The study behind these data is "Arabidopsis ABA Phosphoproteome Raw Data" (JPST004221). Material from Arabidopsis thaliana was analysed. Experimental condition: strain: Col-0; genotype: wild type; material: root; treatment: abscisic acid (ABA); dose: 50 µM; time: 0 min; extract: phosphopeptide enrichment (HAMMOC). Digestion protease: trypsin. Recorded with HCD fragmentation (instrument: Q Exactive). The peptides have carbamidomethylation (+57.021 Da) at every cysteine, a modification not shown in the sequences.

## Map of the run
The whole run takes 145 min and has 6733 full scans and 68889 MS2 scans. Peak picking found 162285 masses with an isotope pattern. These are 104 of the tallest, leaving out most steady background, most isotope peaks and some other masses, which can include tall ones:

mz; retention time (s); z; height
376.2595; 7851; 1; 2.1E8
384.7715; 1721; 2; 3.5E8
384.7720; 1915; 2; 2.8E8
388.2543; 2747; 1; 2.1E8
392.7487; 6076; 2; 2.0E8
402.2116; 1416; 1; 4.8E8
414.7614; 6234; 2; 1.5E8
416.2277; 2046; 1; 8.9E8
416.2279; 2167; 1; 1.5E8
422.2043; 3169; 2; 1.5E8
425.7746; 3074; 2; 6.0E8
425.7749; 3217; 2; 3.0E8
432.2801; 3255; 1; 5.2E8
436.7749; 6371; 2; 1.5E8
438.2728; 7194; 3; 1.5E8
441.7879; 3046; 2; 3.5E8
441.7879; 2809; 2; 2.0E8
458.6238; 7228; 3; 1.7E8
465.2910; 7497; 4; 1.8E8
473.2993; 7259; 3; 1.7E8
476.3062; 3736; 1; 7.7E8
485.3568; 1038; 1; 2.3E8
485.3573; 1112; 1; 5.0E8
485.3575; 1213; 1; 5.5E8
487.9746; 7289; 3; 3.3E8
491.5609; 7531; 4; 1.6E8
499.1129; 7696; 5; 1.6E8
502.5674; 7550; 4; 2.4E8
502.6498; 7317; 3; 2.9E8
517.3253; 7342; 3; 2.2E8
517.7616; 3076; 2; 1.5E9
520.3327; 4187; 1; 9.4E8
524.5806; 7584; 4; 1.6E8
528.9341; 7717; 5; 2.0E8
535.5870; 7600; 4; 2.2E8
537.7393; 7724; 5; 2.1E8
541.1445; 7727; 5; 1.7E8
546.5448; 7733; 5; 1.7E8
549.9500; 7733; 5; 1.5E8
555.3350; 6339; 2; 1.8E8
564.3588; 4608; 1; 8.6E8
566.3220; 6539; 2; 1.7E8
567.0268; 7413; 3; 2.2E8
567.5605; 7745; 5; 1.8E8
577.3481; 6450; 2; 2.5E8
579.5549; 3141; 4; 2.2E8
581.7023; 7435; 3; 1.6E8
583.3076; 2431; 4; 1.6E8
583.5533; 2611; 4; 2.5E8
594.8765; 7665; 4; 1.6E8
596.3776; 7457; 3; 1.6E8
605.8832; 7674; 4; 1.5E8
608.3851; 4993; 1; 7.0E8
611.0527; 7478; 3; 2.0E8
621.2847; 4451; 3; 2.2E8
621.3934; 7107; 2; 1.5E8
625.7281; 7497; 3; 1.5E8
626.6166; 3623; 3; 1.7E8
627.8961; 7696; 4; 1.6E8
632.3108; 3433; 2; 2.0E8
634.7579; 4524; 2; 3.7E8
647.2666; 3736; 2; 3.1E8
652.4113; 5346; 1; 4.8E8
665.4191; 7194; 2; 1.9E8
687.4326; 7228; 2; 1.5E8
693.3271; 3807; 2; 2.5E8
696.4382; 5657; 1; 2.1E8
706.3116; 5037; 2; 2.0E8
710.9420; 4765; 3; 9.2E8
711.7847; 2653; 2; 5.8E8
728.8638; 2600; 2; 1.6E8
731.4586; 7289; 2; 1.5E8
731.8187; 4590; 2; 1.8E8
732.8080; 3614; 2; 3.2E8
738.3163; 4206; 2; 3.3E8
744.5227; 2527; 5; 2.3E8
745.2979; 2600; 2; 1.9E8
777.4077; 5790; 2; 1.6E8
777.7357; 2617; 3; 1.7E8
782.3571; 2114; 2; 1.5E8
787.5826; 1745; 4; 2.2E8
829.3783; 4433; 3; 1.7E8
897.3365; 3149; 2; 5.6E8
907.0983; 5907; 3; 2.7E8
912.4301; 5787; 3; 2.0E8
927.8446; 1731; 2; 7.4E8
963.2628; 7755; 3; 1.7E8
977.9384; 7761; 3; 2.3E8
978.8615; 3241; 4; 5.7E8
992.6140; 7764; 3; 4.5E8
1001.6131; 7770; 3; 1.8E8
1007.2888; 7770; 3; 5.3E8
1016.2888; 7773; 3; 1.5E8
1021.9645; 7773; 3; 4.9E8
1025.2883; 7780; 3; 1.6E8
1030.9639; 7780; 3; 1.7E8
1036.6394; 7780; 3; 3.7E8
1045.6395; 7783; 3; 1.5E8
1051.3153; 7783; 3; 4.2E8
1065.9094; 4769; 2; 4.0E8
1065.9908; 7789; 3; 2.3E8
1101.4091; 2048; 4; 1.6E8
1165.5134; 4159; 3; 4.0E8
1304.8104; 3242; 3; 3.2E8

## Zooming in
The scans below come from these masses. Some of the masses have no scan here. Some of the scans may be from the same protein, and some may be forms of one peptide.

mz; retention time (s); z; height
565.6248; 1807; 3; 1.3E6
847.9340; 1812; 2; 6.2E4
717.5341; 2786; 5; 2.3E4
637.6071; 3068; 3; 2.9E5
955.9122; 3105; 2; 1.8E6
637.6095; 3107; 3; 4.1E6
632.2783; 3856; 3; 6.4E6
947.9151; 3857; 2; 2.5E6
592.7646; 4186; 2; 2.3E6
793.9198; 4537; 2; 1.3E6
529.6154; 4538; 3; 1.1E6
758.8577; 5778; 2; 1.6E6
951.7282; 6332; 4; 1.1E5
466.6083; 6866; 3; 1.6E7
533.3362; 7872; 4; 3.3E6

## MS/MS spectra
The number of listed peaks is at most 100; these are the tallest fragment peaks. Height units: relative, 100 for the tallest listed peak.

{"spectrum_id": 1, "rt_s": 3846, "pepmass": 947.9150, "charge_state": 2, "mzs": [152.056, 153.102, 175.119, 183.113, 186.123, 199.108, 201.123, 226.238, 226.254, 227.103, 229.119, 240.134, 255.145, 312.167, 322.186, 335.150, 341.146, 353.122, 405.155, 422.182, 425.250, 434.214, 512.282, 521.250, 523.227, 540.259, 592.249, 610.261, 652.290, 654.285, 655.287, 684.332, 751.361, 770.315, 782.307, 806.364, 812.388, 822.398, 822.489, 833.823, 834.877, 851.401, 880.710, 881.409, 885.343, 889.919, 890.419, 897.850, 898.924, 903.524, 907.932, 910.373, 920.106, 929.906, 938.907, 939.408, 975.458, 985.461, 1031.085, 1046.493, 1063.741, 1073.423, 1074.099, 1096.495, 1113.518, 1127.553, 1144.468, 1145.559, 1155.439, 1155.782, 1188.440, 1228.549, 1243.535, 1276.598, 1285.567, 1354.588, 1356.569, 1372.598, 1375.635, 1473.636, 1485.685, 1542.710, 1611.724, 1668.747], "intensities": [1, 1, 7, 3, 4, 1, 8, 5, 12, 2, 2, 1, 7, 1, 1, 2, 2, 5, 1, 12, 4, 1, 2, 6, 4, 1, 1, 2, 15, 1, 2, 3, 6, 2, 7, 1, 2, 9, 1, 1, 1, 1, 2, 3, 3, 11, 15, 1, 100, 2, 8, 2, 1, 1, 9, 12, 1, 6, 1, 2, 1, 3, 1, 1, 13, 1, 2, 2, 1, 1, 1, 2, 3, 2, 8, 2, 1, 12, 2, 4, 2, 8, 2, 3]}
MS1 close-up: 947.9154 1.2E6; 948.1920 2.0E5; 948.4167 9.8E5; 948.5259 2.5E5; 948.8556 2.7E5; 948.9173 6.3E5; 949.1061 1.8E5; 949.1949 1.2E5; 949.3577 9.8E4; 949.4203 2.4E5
Match: KGS(ph)GLSGDQYAVMVSCR
Confidence in the match: confident, 99%
Fragment ions: 175.119 = y(1), 183.113 = int LS-H2O, 186.123 = b(2), 201.123 = int LS, 255.145 = b(3)-H3PO4, 312.167 = b(4)-H3PO4, 335.150 = y(2), 353.122 = b(3), 405.155 = y(3)-NH3, 422.182 = y(3), 425.250 = b(5)-H3PO4, 512.282 = b(6)-H3PO4, 521.250 = y(4), 523.227 = b(5), 592.249 = b(6)-H2O, 610.261 = b(6), 652.290 = y(5), 684.332 = b(8)-H3PO4, 751.361 = y(6), 782.307 = b(8), 806.364 = y(15)-H3PO4++, 812.388 = b(9)-H3PO4, 822.398 = y(7), 834.877 = y(16)-H3PO4++, 898.924 = precursor-H3PO4++, 910.373 = b(9), 938.907 = precursor-H2O++, 939.408 = precursor-NH3++, 975.458 = b(10)-H3PO4, 985.461 = y(8), 1046.493 = b(11)-H3PO4, 1073.423 = b(10), 1096.495 = y(9)-NH3, 1113.518 = y(9), 1144.468 = b(11), 1145.559 = b(12)-H3PO4, 1228.549 = y(10), 1243.535 = b(12), 1276.598 = b(13)-H3PO4, 1285.567 = y(11), 1354.588 = y(12)-H2O, 1356.569 = b(13)-H2O, 1372.598 = y(12), 1473.636 = b(14), 1485.685 = y(13), 1542.710 = y(14), 1611.724 = y(15)-H3PO4, 1668.747 = y(16)-H3PO4

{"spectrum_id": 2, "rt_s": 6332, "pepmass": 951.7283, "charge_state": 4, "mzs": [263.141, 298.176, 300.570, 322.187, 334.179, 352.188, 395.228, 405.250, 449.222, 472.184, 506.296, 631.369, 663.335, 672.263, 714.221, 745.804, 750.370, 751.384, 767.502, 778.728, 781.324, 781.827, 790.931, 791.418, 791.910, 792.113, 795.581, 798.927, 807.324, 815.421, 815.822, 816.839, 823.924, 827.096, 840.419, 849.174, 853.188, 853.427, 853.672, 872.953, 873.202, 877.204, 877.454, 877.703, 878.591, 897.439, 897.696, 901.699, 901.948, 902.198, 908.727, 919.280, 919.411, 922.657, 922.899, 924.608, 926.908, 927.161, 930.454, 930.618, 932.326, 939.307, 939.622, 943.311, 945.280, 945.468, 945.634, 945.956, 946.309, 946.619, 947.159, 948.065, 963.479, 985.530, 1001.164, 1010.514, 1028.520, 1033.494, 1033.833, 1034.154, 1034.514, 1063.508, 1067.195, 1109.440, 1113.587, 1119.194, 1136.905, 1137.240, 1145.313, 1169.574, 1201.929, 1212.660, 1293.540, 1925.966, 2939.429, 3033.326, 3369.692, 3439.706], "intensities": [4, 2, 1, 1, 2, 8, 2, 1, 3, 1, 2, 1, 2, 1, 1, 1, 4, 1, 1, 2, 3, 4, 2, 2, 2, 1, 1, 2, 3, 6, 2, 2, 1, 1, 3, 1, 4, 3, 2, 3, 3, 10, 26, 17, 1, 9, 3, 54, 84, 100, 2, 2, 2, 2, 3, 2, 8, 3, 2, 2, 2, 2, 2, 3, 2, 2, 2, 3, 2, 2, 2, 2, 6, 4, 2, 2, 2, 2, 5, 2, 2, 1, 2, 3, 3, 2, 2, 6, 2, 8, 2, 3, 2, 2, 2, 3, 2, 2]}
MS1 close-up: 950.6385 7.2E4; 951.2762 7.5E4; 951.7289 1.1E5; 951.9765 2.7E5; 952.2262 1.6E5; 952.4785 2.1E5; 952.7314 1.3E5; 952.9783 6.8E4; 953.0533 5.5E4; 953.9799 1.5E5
Match: SLPPPITPS(ph)PSISSTAHKPAISSTSGSQLFSFGHFR
Confidence in the match: doubtful, 35%
Other candidates: SLPPPIT(ph)PSPSISSTAHKPAISSTSGSQLFSFGHFR - doubtful, 30%; SLPPPITPSPSIS(ph)STAHKPAISSTSGSQLFSFGHFR - doubtful, 5%; SLPPPITPSPS(ph)ISSTAHKPAISSTSGSQLFSFGHFR - doubtful, 5%
Fragment ions (best match): 298.176 = b(3), 322.187 = y(2), 395.228 = b(4), 449.222 = y(7)++, 663.335 = y(5), 750.370 = y(6), 778.728 = b(23)+++, 897.439 = y(7), 901.699 = y(34)++++, 901.948 = y(34)++++ isotope, 902.198 = y(34)++++ 2nd isotope, 945.468 = y(27)+++, 963.479 = y(18)++, 1010.514 = y(8), 1033.494 = y(29)+++, 1033.833 = y(29)+++ isotope, 1067.195 = y(30)+++, 1137.240 = y(32)+++, 1169.574 = y(33)+++, 1201.929 = y(34)+++, 1212.660 = b(25)-H3PO4++, 1925.966 = y(18)

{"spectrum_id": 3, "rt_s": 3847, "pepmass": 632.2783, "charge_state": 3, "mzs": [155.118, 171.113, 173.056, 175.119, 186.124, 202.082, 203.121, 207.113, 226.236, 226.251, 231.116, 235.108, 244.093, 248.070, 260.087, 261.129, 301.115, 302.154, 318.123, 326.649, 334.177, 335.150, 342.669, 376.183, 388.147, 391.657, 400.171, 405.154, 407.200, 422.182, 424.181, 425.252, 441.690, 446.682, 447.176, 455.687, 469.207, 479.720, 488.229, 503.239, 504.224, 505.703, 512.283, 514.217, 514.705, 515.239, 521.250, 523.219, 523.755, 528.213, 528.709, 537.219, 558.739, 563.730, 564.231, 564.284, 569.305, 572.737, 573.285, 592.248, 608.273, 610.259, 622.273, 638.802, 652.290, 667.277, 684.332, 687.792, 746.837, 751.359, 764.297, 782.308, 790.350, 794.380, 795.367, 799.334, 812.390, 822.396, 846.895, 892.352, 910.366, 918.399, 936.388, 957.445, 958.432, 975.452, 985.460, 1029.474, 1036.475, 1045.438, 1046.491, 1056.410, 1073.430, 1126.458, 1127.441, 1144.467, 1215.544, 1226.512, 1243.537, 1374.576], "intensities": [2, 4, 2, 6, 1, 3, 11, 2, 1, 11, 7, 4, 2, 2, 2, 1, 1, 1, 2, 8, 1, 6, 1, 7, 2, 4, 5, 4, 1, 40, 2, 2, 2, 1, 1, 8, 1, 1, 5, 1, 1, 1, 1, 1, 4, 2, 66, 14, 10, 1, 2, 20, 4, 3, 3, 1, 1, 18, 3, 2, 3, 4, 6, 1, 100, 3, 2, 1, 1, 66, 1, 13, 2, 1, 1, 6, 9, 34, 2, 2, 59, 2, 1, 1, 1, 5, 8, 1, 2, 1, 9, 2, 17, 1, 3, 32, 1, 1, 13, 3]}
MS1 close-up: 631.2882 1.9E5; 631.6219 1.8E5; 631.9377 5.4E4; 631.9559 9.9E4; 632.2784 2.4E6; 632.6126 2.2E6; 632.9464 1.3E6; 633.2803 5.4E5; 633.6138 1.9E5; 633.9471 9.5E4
Same neutral mass as scan 1, in a different charge state and at about the same time. The peaks in common include scan 1's y(1), y(2), y(3), y(4), y(5), y(6), y(7) and y(8).
Match: KGS(ph)GLSGDQYAVMVSCR
Confidence in the match: fairly confident, 95%
Fragment ions: 171.113 = int GL, 173.056 = int GD, 175.119 = y(1), 186.124 = b(2), 203.121 = int VM-CO, 207.113 = int YA-CO, 231.116 = int VM, 235.108 = int YA, 244.093 = int DQ, 248.070 = int SC, 260.087 = int SGD, 261.129 = y(4)++, 301.115 = int GDQ, 302.154 = int AVM, 318.123 = y(2)-NH3, 326.649 = y(5)++, 334.177 = int YAV, 335.150 = y(2), 342.669 = b(8)-H3PO4++, 376.183 = y(6)++, 388.147 = int SGDQ, 391.657 = b(8)++, 405.154 = y(3)-NH3, 422.182 = y(3), 425.252 = b(5)-H3PO4, 446.682 = b(9)-H2O++, 447.176 = b(9)-NH3++, 455.687 = b(9)++, 488.229 = b(10)-H3PO4++, 503.239 = y(4)-H2O, 504.224 = y(4)-NH3, 512.283 = b(6)-H3PO4, 521.250 = y(4), 528.213 = b(10)-H2O++, 528.709 = b(10)-NH3++, 537.219 = b(10)++, 563.730 = b(11)-H2O++, 564.231 = b(11)-H2O++ isotope, 569.305 = b(7)-H3PO4, 572.737 = b(11)++, 573.285 = b(12)-H3PO4++, 592.248 = b(6)-H2O, 610.259 = b(6), 622.273 = b(12)++, 638.802 = b(13)-H3PO4++, 652.290 = y(5), 667.277 = b(7), 684.332 = b(8)-H3PO4, 687.792 = b(13)++, 751.359 = y(6), 764.297 = b(8)-H2O, 782.308 = b(8), 812.390 = b(9)-H3PO4, 822.396 = y(7), 892.352 = b(9)-H2O, 910.366 = b(9), 975.452 = b(10)-H3PO4, 985.460 = y(8), 1045.438 = a(10), 1046.491 = b(11)-H3PO4, 1056.410 = b(10)-NH3, 1073.430 = b(10), 1126.458 = b(11)-H2O, 1127.441 = b(11)-NH3, 1144.467 = b(11), 1215.544 = a(12), 1226.512 = b(12)-NH3, 1243.537 = b(12), 1374.576 = b(13)

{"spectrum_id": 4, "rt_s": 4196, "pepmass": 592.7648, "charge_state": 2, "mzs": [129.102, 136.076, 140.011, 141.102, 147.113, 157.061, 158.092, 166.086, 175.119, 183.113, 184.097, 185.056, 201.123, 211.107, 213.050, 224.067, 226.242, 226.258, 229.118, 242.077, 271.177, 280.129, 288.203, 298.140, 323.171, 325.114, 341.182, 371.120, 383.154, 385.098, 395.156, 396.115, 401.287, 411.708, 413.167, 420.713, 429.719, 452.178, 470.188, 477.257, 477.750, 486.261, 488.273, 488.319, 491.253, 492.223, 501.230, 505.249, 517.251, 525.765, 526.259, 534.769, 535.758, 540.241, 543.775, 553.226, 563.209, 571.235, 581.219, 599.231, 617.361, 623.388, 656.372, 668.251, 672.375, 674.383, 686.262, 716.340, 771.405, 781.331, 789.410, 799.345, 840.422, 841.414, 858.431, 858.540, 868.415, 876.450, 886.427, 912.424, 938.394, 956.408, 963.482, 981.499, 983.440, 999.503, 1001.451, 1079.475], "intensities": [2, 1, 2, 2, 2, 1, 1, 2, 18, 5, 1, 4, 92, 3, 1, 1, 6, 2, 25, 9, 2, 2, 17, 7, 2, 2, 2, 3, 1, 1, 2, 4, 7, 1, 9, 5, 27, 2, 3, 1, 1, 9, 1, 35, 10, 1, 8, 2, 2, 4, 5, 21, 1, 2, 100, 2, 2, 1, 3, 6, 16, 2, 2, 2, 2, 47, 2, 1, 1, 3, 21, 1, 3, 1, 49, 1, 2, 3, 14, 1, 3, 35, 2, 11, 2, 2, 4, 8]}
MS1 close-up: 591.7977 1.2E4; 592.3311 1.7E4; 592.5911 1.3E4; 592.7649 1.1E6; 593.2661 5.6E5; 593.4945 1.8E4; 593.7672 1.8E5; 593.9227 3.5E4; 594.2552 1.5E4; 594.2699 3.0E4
Match: DLS(ph)DGESILR
Confidence in the match: confident, 99%
Fragment ions: 158.092 = y(1)-NH3, 175.119 = y(1), 201.123 = a(2), 211.107 = b(2)-H2O, 229.118 = b(2), 271.177 = y(2)-NH3, 288.203 = y(2), 298.140 = b(3)-H3PO4, 396.115 = b(3), 401.287 = y(3), 413.167 = b(4)-H3PO4, 429.719 = y(8)-H3PO4++, 470.188 = b(5)-H3PO4, 486.261 = y(9)-H3PO4++, 488.319 = y(4), 543.775 = precursor-H3PO4++, 599.231 = b(6)-H3PO4, 617.361 = y(5), 656.372 = y(6)-H2O, 674.383 = y(6), 686.262 = b(7)-H3PO4, 771.405 = y(7)-H2O, 789.410 = y(7), 799.345 = b(8)-H3PO4, 858.431 = y(8)-H3PO4, 912.424 = b(9)-H3PO4, 938.394 = y(8)-H2O, 956.408 = y(8)

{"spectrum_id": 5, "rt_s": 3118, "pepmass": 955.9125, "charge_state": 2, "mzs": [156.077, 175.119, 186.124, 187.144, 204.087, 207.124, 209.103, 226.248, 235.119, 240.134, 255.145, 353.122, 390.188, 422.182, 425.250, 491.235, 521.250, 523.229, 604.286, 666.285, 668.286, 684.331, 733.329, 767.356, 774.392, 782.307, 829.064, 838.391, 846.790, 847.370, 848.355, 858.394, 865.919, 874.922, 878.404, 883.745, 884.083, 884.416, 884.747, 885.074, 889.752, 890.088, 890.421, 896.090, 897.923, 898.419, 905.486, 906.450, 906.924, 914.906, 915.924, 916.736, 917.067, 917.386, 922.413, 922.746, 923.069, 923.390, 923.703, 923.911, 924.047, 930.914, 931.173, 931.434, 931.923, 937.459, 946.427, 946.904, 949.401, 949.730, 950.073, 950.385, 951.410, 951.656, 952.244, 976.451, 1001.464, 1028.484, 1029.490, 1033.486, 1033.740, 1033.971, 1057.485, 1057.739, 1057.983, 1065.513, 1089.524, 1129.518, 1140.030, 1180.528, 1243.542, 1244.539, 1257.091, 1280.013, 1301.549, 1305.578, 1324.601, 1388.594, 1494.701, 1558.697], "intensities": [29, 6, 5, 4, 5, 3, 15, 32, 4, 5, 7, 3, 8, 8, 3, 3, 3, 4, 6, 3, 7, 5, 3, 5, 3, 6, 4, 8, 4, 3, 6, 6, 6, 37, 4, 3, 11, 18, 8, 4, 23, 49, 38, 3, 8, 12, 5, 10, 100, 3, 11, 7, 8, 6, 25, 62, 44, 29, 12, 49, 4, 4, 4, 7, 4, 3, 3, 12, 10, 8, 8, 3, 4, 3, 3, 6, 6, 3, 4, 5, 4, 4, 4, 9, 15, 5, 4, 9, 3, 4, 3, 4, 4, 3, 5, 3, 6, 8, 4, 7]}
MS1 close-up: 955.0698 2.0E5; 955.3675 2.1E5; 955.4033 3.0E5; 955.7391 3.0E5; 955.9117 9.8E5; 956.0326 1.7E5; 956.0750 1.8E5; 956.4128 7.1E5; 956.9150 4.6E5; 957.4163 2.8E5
Relative to scan 1, the neutral mass is about 16.00 Da heavier. Shared peaks include scan 1's b(2), b(3), b(5), b(8), b(12), y(1), y(3) and y(4). Moved by the same mass: scan 1's y(5) to 668.286, y(6) to 767.356, y(7) to 838.391, y(8) to 1001.464, y(9) to 1129.518.
Match: KGS(ph)GLSGDQYAVM(ox)VSCR
Confidence in the match: confident, 99%
Fragment ions: 175.119 = y(1), 186.124 = b(2), 255.145 = b(3)-H3PO4, 353.122 = b(3), 422.182 = y(3), 425.250 = b(5)-H3PO4, 521.250 = y(4), 523.229 = b(5), 604.286 = y(5)-CH4SO, 668.286 = y(5), 684.331 = b(8)-H3PO4, 767.356 = y(6), 774.392 = y(7)-CH4SO, 782.307 = b(8), 838.391 = y(7), 906.924 = precursor-H3PO4++, 923.911 = precursor-CH4SO++, 937.459 = y(8)-CH4SO, 946.904 = precursor-H2O++, 1001.464 = y(8), 1065.513 = y(9)-CH4SO, 1129.518 = y(9), 1243.542 = b(12), 1244.539 = y(10), 1324.601 = y(12)-CH4SO, 1388.594 = y(12), 1494.701 = y(14)-CH4SO, 1558.697 = y(14)

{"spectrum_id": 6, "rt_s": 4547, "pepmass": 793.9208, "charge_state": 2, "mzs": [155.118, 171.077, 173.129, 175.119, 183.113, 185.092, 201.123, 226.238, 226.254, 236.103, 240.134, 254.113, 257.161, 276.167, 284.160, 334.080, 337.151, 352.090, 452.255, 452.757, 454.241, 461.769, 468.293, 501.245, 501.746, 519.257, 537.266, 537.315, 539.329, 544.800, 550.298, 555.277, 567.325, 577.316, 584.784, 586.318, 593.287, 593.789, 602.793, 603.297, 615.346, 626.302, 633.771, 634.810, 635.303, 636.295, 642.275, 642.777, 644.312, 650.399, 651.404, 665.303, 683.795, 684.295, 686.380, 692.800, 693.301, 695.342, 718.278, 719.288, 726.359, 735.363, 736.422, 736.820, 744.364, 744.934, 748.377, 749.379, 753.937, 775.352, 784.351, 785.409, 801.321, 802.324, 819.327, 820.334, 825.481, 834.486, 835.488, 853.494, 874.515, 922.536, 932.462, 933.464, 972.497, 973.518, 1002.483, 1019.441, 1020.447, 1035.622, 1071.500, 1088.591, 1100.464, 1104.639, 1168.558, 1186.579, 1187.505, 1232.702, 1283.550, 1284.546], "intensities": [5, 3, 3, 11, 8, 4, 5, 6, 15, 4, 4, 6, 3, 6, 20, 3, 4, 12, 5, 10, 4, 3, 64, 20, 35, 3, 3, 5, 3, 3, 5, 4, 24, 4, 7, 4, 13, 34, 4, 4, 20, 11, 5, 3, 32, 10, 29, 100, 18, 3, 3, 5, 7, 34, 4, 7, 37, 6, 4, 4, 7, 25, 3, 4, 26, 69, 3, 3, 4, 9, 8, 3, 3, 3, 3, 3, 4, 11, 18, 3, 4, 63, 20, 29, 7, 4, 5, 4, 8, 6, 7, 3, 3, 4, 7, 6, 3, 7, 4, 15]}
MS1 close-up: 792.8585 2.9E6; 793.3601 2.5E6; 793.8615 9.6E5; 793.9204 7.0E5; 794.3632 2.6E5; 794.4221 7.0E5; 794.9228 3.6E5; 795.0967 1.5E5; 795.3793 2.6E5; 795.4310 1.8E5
Match: KQQS(ph)LPPIPLETR
Confidence in the match: confident, 99%
Fragment ions: 175.119 = y(1), 240.134 = b(2)-NH3, 257.161 = b(2), 276.167 = y(2), 454.241 = b(4)-H3PO4, 461.769 = y(8)++, 567.325 = b(5)-H3PO4, 615.346 = y(5), 665.303 = b(5), 744.934 = precursor-H3PO4++, 785.409 = precursor-NH3++, 825.481 = y(7), 874.515 = b(8)-H3PO4, 922.536 = y(8), 972.497 = b(8), 1035.622 = y(9), 1104.639 = y(10)-H3PO4, 1232.702 = y(11)-H3PO4

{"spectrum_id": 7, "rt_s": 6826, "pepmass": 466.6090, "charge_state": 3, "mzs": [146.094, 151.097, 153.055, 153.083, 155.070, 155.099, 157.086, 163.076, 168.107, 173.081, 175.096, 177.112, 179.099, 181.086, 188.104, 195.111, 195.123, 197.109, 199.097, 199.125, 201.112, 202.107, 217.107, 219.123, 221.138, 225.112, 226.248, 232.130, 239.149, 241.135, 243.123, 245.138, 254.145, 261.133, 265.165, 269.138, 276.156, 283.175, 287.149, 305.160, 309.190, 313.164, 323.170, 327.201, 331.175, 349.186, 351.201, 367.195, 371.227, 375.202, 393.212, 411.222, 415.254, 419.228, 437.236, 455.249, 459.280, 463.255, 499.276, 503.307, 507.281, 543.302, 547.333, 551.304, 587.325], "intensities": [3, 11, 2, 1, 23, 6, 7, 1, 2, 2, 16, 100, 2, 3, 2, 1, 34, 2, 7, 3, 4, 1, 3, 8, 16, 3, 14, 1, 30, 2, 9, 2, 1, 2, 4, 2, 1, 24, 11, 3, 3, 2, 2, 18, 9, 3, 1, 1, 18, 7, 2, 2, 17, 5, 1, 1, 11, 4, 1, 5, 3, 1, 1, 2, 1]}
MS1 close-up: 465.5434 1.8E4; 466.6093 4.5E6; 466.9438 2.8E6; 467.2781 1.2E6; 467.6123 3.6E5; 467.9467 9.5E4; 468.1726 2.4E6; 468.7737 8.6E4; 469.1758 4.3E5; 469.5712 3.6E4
Match: none found

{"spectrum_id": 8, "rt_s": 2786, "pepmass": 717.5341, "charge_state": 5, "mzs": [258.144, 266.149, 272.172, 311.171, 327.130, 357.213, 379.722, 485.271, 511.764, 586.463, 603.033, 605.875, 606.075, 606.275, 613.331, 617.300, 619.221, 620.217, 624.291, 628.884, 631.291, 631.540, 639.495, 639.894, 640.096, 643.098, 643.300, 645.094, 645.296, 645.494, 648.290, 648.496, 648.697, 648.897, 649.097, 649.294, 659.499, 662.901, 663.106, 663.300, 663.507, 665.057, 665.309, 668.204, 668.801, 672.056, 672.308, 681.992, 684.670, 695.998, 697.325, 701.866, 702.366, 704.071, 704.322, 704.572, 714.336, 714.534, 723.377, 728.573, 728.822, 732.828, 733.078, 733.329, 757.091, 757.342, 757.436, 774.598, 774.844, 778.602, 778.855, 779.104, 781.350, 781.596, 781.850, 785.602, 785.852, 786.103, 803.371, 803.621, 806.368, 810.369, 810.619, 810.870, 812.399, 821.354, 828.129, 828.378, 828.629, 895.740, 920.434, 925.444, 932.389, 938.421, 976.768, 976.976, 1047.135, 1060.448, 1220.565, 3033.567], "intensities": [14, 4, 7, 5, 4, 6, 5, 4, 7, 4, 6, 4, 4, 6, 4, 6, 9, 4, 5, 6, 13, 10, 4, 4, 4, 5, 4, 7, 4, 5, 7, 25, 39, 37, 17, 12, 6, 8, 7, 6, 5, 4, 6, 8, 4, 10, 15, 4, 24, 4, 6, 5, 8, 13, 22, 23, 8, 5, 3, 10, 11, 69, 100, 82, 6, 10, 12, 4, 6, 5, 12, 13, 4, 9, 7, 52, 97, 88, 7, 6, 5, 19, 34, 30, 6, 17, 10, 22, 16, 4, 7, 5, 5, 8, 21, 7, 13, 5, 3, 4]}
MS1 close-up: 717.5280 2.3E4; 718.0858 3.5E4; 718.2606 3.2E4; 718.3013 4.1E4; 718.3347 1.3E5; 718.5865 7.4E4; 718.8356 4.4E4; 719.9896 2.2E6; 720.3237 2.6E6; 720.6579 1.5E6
Match: no peptide assigned

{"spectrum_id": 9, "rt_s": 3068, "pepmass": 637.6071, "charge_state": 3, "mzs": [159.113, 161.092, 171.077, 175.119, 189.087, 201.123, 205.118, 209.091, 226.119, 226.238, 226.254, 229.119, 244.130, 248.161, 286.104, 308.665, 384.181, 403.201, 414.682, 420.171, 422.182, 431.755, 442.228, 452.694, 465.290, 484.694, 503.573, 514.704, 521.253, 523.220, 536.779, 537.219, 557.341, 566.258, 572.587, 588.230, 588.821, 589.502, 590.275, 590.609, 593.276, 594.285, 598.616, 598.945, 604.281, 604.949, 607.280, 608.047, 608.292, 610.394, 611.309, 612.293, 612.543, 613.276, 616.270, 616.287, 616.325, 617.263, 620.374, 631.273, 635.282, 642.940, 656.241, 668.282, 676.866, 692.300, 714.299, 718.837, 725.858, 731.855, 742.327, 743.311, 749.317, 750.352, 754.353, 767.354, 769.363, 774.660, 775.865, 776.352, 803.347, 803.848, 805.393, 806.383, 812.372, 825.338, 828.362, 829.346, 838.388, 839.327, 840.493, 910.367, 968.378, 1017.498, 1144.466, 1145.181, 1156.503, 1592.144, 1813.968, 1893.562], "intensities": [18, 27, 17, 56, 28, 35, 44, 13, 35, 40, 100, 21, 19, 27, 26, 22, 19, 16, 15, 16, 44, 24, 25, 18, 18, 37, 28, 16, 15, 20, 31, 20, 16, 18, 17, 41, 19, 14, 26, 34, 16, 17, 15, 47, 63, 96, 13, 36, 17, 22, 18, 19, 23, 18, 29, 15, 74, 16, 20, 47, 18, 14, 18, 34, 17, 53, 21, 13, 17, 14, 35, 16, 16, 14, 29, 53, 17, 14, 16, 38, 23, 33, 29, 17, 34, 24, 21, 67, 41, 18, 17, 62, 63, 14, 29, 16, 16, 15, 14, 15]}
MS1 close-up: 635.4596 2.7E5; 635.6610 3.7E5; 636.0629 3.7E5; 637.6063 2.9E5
The same neutral mass as scan 5, in a different charge state. Recurring here: scan 5's y(1), y(3), y(4), y(5), y(6) and y(7).
Match: KGS(ph)GLSGDQYAVM(ox)VSCR
Confidence in the match: tentative, 55%
Other candidates: KGSGLS(ph)GDQYAVM(ox)VSCR - doubtful, 35%; KGSGLSGDQY(ph)AVM(ox)VSCR - doubtful, 10%
Fragment ions (best match): 175.119 = y(1), 384.181 = y(6)++, 422.182 = y(3), 521.253 = y(4), 537.219 = b(10)++, 604.949 = precursor-H3PO4+++, 668.282 = y(5), 767.354 = y(6), 838.388 = y(7), 910.367 = b(9), 1144.466 = b(11)

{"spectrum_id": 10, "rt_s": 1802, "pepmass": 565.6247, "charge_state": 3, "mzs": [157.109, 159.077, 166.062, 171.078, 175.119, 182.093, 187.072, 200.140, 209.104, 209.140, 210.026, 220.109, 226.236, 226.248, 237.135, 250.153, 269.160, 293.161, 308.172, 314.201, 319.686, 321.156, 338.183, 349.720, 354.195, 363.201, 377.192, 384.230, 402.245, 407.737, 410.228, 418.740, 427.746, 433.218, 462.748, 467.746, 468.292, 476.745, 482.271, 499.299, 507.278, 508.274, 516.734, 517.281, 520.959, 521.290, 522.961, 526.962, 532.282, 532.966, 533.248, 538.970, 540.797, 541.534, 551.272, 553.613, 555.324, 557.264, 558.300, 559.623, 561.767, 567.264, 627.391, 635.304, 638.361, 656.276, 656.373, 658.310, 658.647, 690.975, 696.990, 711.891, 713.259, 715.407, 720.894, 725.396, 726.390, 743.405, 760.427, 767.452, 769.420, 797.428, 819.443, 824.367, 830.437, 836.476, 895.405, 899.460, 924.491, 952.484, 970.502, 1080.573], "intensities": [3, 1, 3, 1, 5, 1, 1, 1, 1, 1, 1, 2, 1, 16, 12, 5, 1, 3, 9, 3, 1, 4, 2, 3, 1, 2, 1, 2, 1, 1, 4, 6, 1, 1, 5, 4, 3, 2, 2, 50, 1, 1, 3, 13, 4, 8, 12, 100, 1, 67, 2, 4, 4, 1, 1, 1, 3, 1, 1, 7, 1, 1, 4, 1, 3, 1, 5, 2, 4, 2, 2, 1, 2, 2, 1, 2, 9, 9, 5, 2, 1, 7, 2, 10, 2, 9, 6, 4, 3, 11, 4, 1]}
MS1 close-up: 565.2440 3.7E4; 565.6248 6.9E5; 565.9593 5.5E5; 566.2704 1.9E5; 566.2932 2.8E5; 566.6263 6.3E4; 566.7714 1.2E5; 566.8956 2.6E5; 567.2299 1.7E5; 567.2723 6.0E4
Match: RPTISTSSS(ph)AKPLNR
Confidence in the match: confident, 99%
Fragment ions: 157.109 = y(1)-H2O, 175.119 = y(1), 200.140 = int AK, 237.135 = b(2)-NH3, 250.153 = y(4)++, 269.160 = b(5)-H2O++, 314.201 = y(5)++, 319.686 = b(6)-H2O++, 338.183 = b(3)-NH3, 349.720 = y(6)++, 363.201 = b(7)-H2O++, 384.230 = y(7)-H3PO4++, 402.245 = y(3), 427.746 = y(8)-H3PO4++, 433.218 = y(7)++, 468.292 = b(4), 482.271 = y(4)-NH3, 499.299 = y(4), 532.966 = precursor-H3PO4+++, 555.324 = b(5), 559.623 = precursor-H2O+++, 561.767 = y(10)-H2O++, 627.391 = y(5), 638.361 = b(6)-H2O, 656.373 = b(6), 711.891 = b(14)-H3PO4++, 715.407 = a(7), 720.894 = y(14)-H3PO4++, 725.396 = b(7)-H2O, 743.405 = b(7), 767.452 = y(7)-H3PO4, 830.437 = b(8), 899.460 = b(9)-H3PO4, 970.502 = b(10)-H3PO4

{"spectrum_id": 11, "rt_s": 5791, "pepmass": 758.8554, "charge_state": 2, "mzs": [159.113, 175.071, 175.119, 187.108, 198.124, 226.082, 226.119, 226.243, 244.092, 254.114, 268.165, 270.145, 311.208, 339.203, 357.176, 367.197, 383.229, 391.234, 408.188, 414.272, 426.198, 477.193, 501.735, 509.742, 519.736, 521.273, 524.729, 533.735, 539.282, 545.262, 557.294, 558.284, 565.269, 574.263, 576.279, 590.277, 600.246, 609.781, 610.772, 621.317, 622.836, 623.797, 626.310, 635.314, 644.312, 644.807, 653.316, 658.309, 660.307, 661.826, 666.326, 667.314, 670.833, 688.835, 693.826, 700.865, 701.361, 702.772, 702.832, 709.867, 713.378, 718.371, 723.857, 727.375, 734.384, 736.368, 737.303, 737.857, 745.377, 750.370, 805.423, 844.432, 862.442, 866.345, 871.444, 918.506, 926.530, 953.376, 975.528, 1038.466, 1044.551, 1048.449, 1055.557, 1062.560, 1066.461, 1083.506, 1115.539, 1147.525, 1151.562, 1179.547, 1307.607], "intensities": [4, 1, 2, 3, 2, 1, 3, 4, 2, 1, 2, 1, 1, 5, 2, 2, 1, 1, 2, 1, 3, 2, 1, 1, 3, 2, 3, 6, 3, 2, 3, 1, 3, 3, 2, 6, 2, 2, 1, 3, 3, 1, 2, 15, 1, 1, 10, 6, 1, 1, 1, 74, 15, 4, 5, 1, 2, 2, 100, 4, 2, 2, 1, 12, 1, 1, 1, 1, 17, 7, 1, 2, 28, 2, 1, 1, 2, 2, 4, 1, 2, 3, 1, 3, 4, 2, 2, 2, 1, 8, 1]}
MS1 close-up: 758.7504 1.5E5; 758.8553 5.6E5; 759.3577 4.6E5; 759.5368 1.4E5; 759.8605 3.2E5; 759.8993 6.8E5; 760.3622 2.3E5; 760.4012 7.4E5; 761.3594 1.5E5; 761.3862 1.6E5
Match: SSS(ph)LSLPTVNFER
Confidence in the match: tentative, 55%
Other candidates: SSSLS(ph)LPTVNFER - doubtful, 30%
Fragment ions (best match): 175.071 = b(2), 175.119 = y(1), 244.092 = b(3)-H3PO4, 357.176 = b(4)-H3PO4, 557.294 = b(6)-H3PO4, 565.269 = y(4), 622.836 = y(11)-H3PO4++, 709.867 = precursor-H3PO4++, 844.432 = y(7)-H2O, 862.442 = y(7), 975.528 = y(8), 1044.551 = y(9)-H2O, 1062.560 = y(9)

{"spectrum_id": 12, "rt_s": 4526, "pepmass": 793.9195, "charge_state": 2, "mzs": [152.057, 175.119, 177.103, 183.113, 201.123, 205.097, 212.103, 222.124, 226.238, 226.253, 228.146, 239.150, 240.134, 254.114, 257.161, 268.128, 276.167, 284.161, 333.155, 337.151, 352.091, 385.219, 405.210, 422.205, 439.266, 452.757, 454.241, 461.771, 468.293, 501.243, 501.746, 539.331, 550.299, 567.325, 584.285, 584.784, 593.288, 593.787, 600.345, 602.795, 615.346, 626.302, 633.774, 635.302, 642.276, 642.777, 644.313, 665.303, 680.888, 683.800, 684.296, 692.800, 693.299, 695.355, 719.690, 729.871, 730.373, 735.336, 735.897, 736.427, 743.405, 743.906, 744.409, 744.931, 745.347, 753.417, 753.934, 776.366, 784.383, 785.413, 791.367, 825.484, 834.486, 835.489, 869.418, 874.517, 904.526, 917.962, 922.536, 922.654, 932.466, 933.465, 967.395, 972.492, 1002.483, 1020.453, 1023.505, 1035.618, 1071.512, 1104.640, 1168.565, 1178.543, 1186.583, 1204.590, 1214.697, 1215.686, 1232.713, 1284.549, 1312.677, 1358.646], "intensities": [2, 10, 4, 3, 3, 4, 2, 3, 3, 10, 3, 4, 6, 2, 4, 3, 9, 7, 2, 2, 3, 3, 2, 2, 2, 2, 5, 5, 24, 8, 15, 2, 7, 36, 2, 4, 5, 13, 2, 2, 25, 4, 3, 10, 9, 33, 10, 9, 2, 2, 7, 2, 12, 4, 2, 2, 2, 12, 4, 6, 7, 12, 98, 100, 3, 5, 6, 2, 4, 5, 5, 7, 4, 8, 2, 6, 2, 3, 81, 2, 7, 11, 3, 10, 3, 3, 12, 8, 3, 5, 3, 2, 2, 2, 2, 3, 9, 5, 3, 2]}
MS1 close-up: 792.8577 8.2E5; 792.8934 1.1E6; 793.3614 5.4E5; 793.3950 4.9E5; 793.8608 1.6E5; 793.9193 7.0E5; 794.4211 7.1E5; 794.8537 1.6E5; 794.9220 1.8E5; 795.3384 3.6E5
Same precursor as scan 6 and at about the same time. Recurring here: that scan's b(8), y(1), y(2), y(5), y(7), y(8), y(8)++ and y(9).
Match: KQQS(ph)LPPIPLETR
Confidence in the match: confident, 99%
Fragment ions: 175.119 = y(1), 239.150 = b(2)-H2O, 240.134 = b(2)-NH3, 257.161 = b(2), 276.167 = y(2), 385.219 = b(3), 405.210 = y(3), 454.241 = b(4)-H3PO4, 461.771 = y(8)++, 567.325 = b(5)-H3PO4, 615.346 = y(5), 665.303 = b(5), 680.888 = y(12)-H3PO4++, 729.871 = y(12)++, 730.373 = y(12)++ isotope, 744.931 = precursor-H3PO4++, 785.413 = precursor-NH3++, 825.484 = y(7), 874.517 = b(8)-H3PO4, 904.526 = y(8)-H2O, 922.536 = y(8), 972.492 = b(8), 1035.618 = y(9), 1104.640 = y(10)-H3PO4, 1312.677 = y(11)-H2O

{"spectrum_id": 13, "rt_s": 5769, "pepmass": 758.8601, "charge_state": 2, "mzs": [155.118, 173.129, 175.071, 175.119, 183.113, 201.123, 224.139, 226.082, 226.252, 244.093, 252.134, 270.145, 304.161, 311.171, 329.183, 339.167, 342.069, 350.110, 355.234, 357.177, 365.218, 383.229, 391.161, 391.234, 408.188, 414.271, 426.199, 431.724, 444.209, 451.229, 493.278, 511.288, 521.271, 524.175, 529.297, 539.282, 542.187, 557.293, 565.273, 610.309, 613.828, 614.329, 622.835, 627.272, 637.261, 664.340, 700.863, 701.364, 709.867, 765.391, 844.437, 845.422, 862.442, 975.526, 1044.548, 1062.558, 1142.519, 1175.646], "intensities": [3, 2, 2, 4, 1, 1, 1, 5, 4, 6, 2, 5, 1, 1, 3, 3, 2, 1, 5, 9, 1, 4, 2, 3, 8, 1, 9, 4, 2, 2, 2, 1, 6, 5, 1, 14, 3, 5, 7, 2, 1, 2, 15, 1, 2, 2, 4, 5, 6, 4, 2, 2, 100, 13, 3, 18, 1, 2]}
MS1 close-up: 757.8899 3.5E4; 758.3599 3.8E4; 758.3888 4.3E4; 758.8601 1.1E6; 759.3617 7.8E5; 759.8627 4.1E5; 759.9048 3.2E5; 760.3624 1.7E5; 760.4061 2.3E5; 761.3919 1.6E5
Match: SSS(ph)LSLPTVNFER
Confidence in the match: fairly confident, 95%
Fragment ions: 173.129 = int LS-CO, 175.071 = b(2), 175.119 = y(1), 183.113 = int LS-H2O, 201.123 = int LS, 244.093 = b(3)-H3PO4, 304.161 = y(2), 342.069 = b(3), 357.177 = b(4)-H3PO4, 391.161 = int NFE, 431.724 = y(7)++, 444.209 = b(5)-H3PO4, 451.229 = y(3), 524.175 = b(5)-H2O, 542.187 = b(5), 557.293 = b(6)-H3PO4, 565.273 = y(4), 622.835 = y(11)-H3PO4++, 637.261 = b(6)-H2O, 664.340 = y(5), 709.867 = precursor-H3PO4++, 765.391 = y(6), 844.437 = y(7)-H2O, 845.422 = y(7)-NH3, 862.442 = y(7), 975.526 = y(8), 1044.548 = y(9)-H2O, 1062.558 = y(9), 1175.646 = y(10)

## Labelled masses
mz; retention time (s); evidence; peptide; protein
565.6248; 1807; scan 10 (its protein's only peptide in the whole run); RPTISTSSS(ph)AKPLNR; KIN14J (rests on one peptide)
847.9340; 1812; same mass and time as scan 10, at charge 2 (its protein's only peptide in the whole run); RPTISTSSS(ph)AKPLNR; KIN14J (rests on one peptide)
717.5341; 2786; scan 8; not assigned; -
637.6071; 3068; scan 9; KGS(ph)GLSGDQYAVM(ox)VSCR (site uncertain); Uncharacterized protein (A0A5S9XD64)
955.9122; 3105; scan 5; KGS(ph)GLSGDQYAVM(ox)VSCR; Uncharacterized protein (A0A5S9XD64)
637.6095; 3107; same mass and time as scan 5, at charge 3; KGS(ph)GLSGDQYAVM(ox)VSCR; Uncharacterized protein (A0A5S9XD64)
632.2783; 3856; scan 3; KGS(ph)GLSGDQYAVMVSCR; Uncharacterized protein (A0A5S9XD64)
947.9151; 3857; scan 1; KGS(ph)GLSGDQYAVMVSCR; Uncharacterized protein (A0A5S9XD64)
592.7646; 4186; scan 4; DLS(ph)DGESILR; Uncharacterized protein (A0A5S9XD64)
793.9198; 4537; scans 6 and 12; KQQS(ph)LPPIPLETR; Uncharacterized protein (A0A5S9XD64)
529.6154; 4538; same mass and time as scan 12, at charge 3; KQQS(ph)LPPIPLETR; Uncharacterized protein (A0A5S9XD64)
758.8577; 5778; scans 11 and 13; SSS(ph)LSLPTVNFER; Uncharacterized protein (A0A5S9XD64)
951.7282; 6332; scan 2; SLPPPITPS(ph)PSISSTAHKPAISSTSGSQLFSFGHFR (only a guess); Uncharacterized protein (A0A5S9XD64), if the peptide is right
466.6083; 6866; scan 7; likely an ethoxylated polymer, one of a series 44.026 Da apart in neutral mass; -
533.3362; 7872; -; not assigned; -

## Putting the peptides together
- Scans 1, 3, 4, 5, 6, 9, 11, 12 and 13: 4 peptides of Uncharacterized protein (C24_LOCUS13025, A0A5S9XD64). These scans cover residues 207-216, 591-620 and 734-746 of its 838 residues. Scan 2 may belong here too.